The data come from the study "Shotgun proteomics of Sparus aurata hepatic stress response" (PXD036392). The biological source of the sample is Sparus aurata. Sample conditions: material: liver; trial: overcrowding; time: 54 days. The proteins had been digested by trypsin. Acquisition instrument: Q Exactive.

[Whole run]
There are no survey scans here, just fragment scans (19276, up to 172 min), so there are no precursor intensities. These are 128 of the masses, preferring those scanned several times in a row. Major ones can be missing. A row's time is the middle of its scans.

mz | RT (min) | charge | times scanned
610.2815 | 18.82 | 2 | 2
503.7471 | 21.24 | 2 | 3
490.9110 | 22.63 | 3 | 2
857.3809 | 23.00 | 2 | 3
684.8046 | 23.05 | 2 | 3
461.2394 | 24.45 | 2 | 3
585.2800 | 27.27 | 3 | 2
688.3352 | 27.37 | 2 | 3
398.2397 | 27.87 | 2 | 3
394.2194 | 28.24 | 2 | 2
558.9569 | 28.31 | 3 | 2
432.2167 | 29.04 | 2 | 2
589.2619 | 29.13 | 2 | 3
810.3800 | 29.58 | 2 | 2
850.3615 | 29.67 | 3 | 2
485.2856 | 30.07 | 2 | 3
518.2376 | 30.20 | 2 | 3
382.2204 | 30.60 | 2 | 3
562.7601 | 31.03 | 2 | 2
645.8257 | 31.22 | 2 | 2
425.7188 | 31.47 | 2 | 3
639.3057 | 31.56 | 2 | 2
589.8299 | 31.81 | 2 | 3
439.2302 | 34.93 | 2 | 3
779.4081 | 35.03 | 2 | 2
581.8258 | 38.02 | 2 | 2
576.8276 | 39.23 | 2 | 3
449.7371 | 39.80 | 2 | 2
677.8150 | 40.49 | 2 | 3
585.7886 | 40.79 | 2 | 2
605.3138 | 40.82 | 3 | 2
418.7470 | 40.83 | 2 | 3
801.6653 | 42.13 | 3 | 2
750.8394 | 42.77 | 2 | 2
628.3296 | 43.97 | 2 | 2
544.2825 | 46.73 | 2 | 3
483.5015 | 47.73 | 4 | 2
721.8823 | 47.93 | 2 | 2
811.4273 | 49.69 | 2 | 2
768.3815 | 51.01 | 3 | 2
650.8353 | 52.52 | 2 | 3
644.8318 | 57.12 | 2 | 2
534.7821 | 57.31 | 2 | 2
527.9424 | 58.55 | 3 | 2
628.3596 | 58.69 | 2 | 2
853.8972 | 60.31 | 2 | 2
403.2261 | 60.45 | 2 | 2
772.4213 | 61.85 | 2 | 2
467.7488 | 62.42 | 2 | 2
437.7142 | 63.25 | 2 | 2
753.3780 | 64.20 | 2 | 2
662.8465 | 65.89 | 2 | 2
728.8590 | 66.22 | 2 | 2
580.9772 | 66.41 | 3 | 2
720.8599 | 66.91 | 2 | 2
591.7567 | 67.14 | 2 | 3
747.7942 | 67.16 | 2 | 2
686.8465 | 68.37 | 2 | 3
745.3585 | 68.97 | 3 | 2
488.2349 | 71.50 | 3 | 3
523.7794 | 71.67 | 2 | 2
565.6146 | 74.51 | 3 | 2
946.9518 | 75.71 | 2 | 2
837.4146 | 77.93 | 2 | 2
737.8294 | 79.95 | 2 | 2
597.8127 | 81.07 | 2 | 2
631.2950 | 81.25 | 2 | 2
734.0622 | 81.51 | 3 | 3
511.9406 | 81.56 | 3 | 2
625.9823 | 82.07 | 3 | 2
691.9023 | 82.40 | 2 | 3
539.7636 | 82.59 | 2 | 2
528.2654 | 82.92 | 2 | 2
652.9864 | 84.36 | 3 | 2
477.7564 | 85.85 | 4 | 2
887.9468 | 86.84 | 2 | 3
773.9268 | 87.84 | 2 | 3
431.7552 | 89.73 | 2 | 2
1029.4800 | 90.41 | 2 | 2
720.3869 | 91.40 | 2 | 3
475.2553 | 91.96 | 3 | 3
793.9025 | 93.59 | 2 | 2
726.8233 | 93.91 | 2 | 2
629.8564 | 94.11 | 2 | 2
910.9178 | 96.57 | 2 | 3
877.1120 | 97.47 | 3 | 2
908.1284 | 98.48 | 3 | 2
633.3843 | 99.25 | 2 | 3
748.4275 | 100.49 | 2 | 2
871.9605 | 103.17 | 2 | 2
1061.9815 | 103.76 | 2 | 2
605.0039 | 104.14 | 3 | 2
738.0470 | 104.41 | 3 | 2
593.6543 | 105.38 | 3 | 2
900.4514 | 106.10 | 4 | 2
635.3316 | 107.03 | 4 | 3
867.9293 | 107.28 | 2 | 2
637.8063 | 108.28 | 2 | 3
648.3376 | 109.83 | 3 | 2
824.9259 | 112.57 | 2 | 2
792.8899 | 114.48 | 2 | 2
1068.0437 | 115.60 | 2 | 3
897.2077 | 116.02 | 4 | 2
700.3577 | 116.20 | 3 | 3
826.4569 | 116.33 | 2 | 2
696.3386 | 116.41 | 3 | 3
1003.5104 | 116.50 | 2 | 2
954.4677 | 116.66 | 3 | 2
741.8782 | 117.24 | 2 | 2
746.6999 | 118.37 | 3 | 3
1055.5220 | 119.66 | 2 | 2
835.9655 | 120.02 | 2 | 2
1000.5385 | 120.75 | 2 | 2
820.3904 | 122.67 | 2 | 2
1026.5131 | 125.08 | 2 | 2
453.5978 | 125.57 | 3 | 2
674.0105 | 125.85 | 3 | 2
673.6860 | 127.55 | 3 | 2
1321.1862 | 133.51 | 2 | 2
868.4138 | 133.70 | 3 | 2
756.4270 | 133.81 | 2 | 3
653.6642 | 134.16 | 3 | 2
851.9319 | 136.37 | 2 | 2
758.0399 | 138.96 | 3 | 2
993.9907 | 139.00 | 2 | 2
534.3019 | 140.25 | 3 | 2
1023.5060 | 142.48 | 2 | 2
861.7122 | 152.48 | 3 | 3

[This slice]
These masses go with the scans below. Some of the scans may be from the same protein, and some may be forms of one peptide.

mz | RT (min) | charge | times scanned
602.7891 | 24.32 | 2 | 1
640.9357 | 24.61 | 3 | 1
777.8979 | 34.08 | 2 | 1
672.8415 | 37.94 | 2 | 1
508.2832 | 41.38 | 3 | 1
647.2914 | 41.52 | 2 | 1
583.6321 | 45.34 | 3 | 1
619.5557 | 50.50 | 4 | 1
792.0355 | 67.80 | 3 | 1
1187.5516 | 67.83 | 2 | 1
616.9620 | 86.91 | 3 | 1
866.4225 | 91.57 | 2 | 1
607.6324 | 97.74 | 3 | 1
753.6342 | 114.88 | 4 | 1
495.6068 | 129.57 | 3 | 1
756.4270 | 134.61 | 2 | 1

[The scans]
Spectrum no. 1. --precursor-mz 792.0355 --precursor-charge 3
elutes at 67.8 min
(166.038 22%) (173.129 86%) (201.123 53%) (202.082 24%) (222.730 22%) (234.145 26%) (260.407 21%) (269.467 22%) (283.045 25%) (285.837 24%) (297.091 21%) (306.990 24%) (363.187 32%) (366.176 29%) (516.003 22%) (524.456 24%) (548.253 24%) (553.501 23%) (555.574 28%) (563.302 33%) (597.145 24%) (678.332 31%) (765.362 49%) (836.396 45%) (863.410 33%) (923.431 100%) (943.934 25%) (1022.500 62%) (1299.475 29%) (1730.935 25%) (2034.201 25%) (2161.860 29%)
Proposed peptide: TVETTQQSSNFEVSASDSIESK (confidence 0.85); or another sequence or form (confidence 0.15)
Ion assignments: a2+ (173.129); b2+ (201.123); internal SN (202.082); y2+ (234.145); y3+ (363.187); y5+ (563.302); y6+ (678.332); y7+ (765.362); y8+ (836.396); y9+ (923.431); y10+ (1022.500)

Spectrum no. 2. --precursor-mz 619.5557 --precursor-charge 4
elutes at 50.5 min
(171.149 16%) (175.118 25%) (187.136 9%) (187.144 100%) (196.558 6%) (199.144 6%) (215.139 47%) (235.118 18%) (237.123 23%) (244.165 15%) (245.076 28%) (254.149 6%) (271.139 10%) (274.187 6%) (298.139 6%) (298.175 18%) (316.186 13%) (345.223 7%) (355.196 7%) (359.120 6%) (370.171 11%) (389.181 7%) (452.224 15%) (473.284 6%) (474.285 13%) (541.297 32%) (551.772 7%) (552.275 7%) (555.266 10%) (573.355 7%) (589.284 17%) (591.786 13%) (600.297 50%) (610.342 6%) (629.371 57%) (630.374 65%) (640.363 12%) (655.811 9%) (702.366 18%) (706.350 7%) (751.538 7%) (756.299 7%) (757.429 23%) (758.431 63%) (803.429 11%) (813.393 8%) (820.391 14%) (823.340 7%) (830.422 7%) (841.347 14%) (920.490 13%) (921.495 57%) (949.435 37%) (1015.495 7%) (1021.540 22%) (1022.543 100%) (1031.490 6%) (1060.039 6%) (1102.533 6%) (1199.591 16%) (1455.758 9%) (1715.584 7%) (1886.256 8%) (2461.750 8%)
Proposed peptide: HPGVTVDNEVVEPSGQQLHNYR (confidence 0.99)
Ion assignments: y1+ (175.118); b2+ (235.118); internal PGV (254.149); internal PGVT (355.196); internal DNE (359.120); internal PSGQ (370.171); y3+ (452.224); y9++ (551.772); y9++ M+1 (552.275); y4+ (589.284); y10-NH3++ (591.786); y10++ (600.297); y11-H2O++ (655.811); y5+ (702.366); b7+ (706.350); y6-NH3+ (813.393); b8+ (820.391); y6+ (830.422); b9+ (949.435); y8+ (1015.495); y9+ (1102.533); y10+ (1199.591)
Likely interfering peptide: VGNYYVPAEPK/2 at m/z 618.82, with y2+ (244.165); b3+ (271.139); y5+ (541.297); y6+ (640.363); y7+ (803.429)

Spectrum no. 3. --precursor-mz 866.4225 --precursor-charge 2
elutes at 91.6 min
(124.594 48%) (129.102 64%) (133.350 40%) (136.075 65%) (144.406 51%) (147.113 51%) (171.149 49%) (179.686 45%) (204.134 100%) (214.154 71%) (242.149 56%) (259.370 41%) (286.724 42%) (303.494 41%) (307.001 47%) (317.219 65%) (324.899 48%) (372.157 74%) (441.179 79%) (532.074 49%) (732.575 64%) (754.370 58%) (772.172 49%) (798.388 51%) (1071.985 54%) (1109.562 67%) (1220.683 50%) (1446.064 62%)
Proposed peptide: QIM[+15.9949]SFGSGYGGNSLLGK (confidence 0.90)
Ion assignments: y1-H2O+ (129.102); immonium Y (136.075); y1+ (147.113); y2+ (204.134); a2+ (214.154); b2+ (242.149); y3+ (317.219); b3-NH3+ (372.157); y12+ (1109.562)

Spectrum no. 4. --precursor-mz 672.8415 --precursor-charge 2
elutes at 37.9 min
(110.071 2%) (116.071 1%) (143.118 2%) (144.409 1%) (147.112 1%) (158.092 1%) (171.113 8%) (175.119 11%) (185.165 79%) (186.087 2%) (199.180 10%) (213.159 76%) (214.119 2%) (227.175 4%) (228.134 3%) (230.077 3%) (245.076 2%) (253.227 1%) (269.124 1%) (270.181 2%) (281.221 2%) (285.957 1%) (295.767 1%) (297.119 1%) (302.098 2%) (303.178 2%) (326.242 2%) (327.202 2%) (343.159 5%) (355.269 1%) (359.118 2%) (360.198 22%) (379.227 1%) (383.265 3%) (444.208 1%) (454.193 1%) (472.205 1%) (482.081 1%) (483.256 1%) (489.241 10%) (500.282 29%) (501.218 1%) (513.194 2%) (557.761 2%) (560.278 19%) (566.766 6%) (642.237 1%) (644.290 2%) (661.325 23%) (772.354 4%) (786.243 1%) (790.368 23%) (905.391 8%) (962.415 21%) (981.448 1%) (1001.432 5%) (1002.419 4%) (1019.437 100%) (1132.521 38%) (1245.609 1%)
Proposed peptide: VLIGGDETAEGQR (confidence 0.99)
Ion assignments: internal IG-CO (143.118); y1-NH3+ (158.092); internal IG (171.113); y1+ (175.119); a2+ (185.165); internal GQ (186.087); internal LI-CO (199.180); b2+ (213.159); internal LI (227.175); internal IGG (228.134); internal GGD (230.077); internal DE (245.076); internal GDE (302.098); y2+ (303.178); b3+ (326.242); internal IGGD (343.159); a4+ (355.269); internal GGDE (359.118); y3+ (360.198); b4+ (383.265); y4+ (489.241); y10-H2O++ (501.218); y11-H2O++ (557.761); y5+ (560.278); y11++ (566.766); y6+ (661.325); y7-H2O+ (772.354); y7+ (790.368); y8+ (905.391); y9+ (962.415); y10-H2O+ (1001.432); y10-NH3+ (1002.419); y10+ (1019.437); y11+ (1132.521); y12+ (1245.609)

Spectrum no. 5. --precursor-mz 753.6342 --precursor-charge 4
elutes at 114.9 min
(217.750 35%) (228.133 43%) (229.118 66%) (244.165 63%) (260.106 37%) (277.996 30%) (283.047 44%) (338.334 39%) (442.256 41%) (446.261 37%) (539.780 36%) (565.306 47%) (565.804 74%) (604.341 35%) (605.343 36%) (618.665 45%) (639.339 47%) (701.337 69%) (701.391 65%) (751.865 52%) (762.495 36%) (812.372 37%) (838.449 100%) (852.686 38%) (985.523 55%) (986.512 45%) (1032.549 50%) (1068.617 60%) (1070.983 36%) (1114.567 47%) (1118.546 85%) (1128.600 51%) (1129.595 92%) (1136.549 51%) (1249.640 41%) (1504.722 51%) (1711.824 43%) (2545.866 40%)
Proposed peptide: LLASHPEADTTIIFTTGEEFHANEIVR (confidence 0.90)
Ion assignments: y12++ (701.337); y6+ (701.391); y13++ (751.865); y7+ (838.449); y8+ (985.523); y9+ (1114.567); b11-H2O+ (1118.546); b11+ (1136.549); b12+ (1249.640)

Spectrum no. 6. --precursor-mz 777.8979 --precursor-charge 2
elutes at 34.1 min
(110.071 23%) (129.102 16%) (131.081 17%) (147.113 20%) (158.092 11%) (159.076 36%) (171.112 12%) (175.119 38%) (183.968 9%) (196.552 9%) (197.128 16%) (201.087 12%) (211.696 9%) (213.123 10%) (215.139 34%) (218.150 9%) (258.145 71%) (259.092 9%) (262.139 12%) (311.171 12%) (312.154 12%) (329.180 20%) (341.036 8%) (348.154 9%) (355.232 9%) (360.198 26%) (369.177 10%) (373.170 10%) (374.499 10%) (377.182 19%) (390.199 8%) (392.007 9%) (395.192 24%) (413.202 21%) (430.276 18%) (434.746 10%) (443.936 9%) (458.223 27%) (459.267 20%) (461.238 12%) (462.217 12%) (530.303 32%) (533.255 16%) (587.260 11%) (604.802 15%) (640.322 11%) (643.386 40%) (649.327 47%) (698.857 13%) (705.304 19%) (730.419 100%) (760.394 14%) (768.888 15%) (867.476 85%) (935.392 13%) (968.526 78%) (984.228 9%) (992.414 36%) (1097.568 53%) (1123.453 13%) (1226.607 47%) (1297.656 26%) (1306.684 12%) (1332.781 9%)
Proposed peptide: SAVAEETHSLAVNAR (confidence 0.99)
Ion assignments: immonium H (110.071); a2+ (131.081); y1-NH3+ (158.092); b2+ (159.076); internal AV (171.112); y1+ (175.119); internal AE (201.087); b3+ (258.145); internal EE (259.092); b4-H2O+ (311.171); b4+ (329.180); y3+ (360.198); b5+ (458.223); y4+ (459.267); y5+ (530.303); b6+ (587.260); y11-H2O++ (604.802); y12-H2O++ (640.322); y6+ (643.386); y12++ (649.327); y13++ (698.857); y7+ (730.419); p-H2O++ (768.888); y8+ (867.476); y9+ (968.526); y10+ (1097.568); y11+ (1226.607); y12+ (1297.656)
Likely interfering peptide: ELSTMGTEGDAAEDK/2 at m/z 777.33, with y1+ (147.113); y2+ (262.139); y4+ (462.217); y5+ (533.255); y7+ (705.304); y9+ (935.392); y10+ (992.414); y11+ (1123.453)

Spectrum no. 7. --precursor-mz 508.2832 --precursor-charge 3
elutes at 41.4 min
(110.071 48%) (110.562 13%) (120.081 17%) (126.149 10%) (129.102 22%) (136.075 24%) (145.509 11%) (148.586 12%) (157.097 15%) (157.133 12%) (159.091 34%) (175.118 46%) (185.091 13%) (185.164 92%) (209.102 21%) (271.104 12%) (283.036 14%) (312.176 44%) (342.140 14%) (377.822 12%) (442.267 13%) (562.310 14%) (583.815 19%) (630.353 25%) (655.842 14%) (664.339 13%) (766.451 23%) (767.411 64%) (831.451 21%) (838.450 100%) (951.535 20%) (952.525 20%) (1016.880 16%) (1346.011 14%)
Proposed peptide: IVGSGSAIAHNEVLR (confidence 0.99)
Ion assignments: immonium H (110.071); internal VG-CO (129.102); internal VG (157.097); y1+ (175.118); a2+ (185.164); internal AH (209.102); y11++ (583.815); y5+ (630.353); y13++ (655.842); y6+ (767.411); y7+ (838.450); y8+ (951.535)

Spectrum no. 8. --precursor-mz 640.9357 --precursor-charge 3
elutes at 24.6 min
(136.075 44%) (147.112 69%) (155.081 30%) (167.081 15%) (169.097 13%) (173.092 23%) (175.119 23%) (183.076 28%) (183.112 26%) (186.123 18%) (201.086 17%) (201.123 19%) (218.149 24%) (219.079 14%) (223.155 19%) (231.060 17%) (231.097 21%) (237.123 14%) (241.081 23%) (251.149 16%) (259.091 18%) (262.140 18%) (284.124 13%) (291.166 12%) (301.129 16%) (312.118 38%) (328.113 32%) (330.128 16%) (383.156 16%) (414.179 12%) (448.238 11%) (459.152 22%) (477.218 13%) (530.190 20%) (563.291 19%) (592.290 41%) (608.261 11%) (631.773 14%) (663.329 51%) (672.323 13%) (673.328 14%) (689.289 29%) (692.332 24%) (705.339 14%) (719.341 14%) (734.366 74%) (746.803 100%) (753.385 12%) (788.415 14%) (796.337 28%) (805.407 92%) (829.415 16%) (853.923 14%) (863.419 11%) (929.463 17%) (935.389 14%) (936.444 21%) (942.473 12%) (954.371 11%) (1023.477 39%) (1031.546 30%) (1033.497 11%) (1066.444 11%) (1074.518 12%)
Proposed peptide: EAEVDDDDDEEDRVAAK (confidence 0.99)
Ion assignments: y1+ (147.112); a2+ (173.092); b2-H2O+ (183.076); b2+ (201.086); y2-NH3+ (201.123); y2+ (218.149); b3-H2O+ (312.118); b3+ (330.128); y11++ (631.773); y12++ (689.289); y13++ (746.803); y7+ (788.415); y14++ (796.337)

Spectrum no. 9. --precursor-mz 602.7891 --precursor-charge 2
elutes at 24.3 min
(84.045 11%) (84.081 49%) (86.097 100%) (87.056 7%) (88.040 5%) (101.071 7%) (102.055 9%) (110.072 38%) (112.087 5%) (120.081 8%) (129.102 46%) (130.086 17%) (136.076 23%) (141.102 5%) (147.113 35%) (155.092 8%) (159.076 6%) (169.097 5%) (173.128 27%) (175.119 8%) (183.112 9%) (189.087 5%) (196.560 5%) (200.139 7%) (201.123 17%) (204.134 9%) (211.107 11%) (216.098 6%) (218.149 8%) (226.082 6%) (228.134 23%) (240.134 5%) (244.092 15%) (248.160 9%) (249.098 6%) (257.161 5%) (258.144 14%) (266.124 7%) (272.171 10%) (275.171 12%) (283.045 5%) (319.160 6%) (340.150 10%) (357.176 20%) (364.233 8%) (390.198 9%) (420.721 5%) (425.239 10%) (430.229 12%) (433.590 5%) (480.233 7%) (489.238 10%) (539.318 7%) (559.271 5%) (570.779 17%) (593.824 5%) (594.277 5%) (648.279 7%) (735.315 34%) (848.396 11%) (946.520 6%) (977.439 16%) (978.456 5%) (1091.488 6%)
Proposed peptide: INELSEEDQK (confidence 0.99)
Ion assignments: immonium E-H2O (84.045); immonium K-NH3 (84.081); immonium L/I (86.097); immonium N (87.056); immonium D (88.040); immonium Q (101.071); immonium E (102.055); y1-H2O+ (129.102); y1-NH3+ (130.086); y1+ (147.113); internal LS-CO (173.128); internal LS-H2O (183.112); a2+ (200.139); internal LS (201.123); b2-NH3+ (211.107); internal NE-CO (216.098); internal NE-H2O (226.082); b2+ (228.134); internal NE (244.092); y2-H2O+ (257.161); y2-NH3+ (258.144); y2+ (275.171); b3-NH3+ (340.150); b3+ (357.176); y3+ (390.198); p-NH3++ (594.277); y5+ (648.279); y6+ (735.315); y7+ (848.396); y8+ (977.439); y9+ (1091.488)

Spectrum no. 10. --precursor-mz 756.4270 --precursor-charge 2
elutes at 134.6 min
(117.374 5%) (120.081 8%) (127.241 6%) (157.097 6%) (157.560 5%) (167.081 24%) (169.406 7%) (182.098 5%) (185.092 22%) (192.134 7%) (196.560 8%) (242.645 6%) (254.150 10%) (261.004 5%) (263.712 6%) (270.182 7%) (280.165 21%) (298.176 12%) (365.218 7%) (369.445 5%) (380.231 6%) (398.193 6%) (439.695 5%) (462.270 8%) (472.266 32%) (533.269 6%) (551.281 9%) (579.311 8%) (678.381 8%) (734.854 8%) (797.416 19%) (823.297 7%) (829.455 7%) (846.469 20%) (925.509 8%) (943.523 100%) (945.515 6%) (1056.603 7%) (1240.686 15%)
Proposed peptide: ASIPSLPPAVADFVK (confidence 0.90)
Ion assignments: immonium F (120.081); internal PS-CO (157.097); internal PS-H2O (167.081); internal PS (185.092); b3-H2O+ (254.150); internal SIP-H2O (280.165); internal SIP (298.176); internal PPAV (365.218); y9++ (472.266); internal PPAVAD (551.281); y5+ (579.311); y6+ (678.381); y8+ (846.469); y9-H2O+ (925.509); y9+ (943.523); y10+ (1056.603); y12+ (1240.686)

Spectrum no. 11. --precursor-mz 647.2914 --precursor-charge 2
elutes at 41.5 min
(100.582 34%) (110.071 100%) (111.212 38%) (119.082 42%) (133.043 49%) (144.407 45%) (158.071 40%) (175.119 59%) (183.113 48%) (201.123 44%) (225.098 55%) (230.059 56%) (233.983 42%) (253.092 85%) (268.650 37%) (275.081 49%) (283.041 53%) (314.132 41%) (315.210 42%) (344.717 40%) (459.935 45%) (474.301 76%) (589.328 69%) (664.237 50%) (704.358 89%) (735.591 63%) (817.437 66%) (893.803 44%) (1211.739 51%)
Proposed peptide: C[+57.0215]NDSLDDTVVR (confidence 0.99)
Ion assignments: a1+ (133.043); y1+ (175.119); b2+ (275.081); y4+ (474.301); y5+ (589.328); y6+ (704.358); y7+ (817.437)

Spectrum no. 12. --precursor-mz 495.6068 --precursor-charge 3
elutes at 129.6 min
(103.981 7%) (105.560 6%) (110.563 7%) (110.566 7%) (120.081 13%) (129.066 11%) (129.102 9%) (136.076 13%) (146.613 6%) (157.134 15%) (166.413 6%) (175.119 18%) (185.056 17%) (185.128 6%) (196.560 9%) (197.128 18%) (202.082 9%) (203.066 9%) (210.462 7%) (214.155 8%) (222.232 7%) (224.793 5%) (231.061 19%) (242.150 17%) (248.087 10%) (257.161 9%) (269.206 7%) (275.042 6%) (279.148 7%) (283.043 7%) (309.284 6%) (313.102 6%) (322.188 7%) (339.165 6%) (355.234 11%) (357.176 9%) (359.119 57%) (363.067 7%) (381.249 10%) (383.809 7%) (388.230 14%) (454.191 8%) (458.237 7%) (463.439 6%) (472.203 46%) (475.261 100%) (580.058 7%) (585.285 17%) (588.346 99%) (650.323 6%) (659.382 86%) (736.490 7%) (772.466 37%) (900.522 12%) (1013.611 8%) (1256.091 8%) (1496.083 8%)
Proposed peptide: DDQLIQLAISNVR (confidence 0.99)
Ion assignments: internal LA-CO (157.134); y1+ (175.119); internal LA (185.128); internal SN (202.082); a2+ (203.066); internal QL-CO (214.155); b2+ (231.061); internal QL (242.150); y2-NH3+ (257.161); internal QLI (355.234); internal DQL (357.176); b3+ (359.119); y3+ (388.230); b4-H2O+ (454.191); y4-NH3+ (458.237); b4+ (472.203); y4+ (475.261); b5+ (585.285); y5+ (588.346); y6+ (659.382); y7+ (772.466); y8+ (900.522); y9+ (1013.611)

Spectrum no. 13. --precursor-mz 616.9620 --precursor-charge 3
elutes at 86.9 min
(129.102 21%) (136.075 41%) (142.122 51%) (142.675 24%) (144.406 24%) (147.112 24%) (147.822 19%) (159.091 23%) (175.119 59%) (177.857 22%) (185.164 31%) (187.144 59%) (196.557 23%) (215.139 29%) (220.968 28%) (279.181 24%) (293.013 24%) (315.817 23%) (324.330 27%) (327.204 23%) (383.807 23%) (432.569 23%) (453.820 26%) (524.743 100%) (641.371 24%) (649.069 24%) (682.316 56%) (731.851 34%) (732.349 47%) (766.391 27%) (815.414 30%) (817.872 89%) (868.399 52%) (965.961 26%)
Proposed peptide: LTGDVLSDWTEDEGRR (confidence 0.90)
Ion assignments: immonium W (159.091); y1+ (175.119); a2+ (187.144); b2+ (215.139); y8++ (524.743); y11++ (682.316); y12++ (731.851); y12++ M+1 (732.349); y14++ (817.872); y15++ (868.399)

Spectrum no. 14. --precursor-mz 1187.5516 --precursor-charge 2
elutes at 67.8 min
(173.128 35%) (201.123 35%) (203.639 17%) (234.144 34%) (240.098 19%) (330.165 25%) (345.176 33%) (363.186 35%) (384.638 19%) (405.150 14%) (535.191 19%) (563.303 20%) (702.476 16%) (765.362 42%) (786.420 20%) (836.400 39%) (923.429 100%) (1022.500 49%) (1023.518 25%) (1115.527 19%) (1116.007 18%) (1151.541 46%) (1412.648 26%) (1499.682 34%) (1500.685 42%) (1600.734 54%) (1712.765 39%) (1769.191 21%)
Proposed peptide: TVETSQQTSNFEVSASDSIESK (confidence 0.99)
Ion assignments: a2+ (173.128); b2+ (201.123); y2+ (234.144); b3+ (330.165); y3-H2O+ (345.176); y3+ (363.186); y5+ (563.303); y7+ (765.362); y8+ (836.400); y9+ (923.429); y10+ (1022.500); y11+ (1151.541); y13+ (1412.648); y14+ (1499.682); y14+ M+1 (1500.685); y15+ (1600.734)

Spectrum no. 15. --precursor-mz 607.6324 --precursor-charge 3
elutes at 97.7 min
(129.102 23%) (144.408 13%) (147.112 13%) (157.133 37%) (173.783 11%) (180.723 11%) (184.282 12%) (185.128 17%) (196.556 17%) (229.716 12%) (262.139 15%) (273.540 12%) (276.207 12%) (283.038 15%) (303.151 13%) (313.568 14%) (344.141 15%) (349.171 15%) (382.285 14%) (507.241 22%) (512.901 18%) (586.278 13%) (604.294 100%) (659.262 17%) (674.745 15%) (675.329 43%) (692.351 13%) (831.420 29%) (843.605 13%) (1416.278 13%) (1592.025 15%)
Proposed peptide: AINPENGFFGVAPGTSDK (confidence 0.90)
Ion assignments: y1-H2O+ (129.102); y1+ (147.112); a2+ (157.133); b2+ (185.128); y2+ (262.139); y3+ (349.171); y5+ (507.241); y6-H2O+ (586.278); y6+ (604.294); y7+ (675.329); y9+ (831.420)

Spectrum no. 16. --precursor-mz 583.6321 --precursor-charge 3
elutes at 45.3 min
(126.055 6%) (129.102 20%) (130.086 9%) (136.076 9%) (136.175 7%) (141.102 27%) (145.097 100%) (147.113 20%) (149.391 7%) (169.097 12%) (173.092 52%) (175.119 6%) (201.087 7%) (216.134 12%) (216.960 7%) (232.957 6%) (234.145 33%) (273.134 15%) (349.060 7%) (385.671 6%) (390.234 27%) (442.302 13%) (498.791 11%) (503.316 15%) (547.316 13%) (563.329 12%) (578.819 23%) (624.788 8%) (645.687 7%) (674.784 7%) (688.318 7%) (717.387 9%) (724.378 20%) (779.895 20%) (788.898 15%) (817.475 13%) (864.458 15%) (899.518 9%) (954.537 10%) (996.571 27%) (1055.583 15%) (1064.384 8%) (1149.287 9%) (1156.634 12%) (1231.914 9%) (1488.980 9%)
Proposed peptide: TAESGFTTHSQVLGVSK (confidence 0.99)
Ion assignments: y1-H2O+ (129.102); y1-NH3+ (130.086); a2+ (145.097); y1+ (147.113); b2+ (173.092); internal AE (201.087); y2-H2O+ (216.134); y2+ (234.145); y4+ (390.234); y5+ (503.316); y11++ (578.819); y14++ (724.378); y15-H2O++ (779.895); y15++ (788.898); y8+ (817.475); y9+ (954.537); y10+ (1055.583); y11+ (1156.634)

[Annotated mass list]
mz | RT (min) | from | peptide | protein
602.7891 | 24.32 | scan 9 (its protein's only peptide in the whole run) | INELSEEDQK | GTPBP4 (rests on one peptide)
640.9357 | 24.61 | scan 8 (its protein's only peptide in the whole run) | EAEVDDDDDEEDRVAAK | USP39 (rests on one peptide)
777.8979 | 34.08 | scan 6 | SAVAEETHSLAVNAR | MTTP
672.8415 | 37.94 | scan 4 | VLIGGDETAEGQR | UGDH
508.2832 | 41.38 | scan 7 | IVGSGSAIAHNEVLR | SHPK
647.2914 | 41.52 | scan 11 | C[+57.0215]NDSLDDTVVR | Neoverrucotoxin subunit beta-like (A0A671Y414)
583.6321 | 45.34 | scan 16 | TAESGFTTHSQVLGVSK | MTTP
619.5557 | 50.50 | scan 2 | HPGVTVDNEVVEPSGQQLHNYR | hnmt
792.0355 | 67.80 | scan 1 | TVETTQQSSNFEVSASDSIESK | -
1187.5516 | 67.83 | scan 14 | TVETSQQTSNFEVSASDSIESK | Neoverrucotoxin subunit beta-like (A0A671Y414)
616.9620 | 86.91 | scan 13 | LTGDVLSDWTEDEGRR | aspdh
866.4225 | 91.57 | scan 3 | QIM[+15.9949]SFGSGYGGNSLLGK | phosphoenolpyruvate carboxykinase (GTP) (A0A671VLK4)
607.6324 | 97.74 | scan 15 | AINPENGFFGVAPGTSDK | phosphoenolpyruvate carboxykinase (GTP) (A0A671VLK4)
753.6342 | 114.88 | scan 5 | LLASHPEADTTIIFTTGEEFHANEIVR | Translocon-associated protein subunit alpha (A0A671U6G3)
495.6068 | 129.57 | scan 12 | DDQLIQLAISNVR | MTTP
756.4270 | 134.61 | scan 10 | ASIPSLPPAVADFVK | phosphoenolpyruvate carboxykinase (GTP) (A0A671VLK4)

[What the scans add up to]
- Scans 3, 10 and 15: 3 peptides of phosphoenolpyruvate carboxykinase (GTP) (LOC115570473, A0A671VLK4). These scans cover residues 29-43, 240-256 and 338-355 of its 627 residues.
- Scans 6, 12 and 16: 3 peptides of Microsomal triglyceride transfer protein (MTTP, A0A671WSY9). These scans cover residues 82-94, 202-218 and 235-249 of its 893 residues.
- Scans 11 and 14: 2 peptides of Neoverrucotoxin subunit beta-like (LOC115571486, A0A671Y414). These scans cover residues 44-65 and 288-298 of its 719 residues.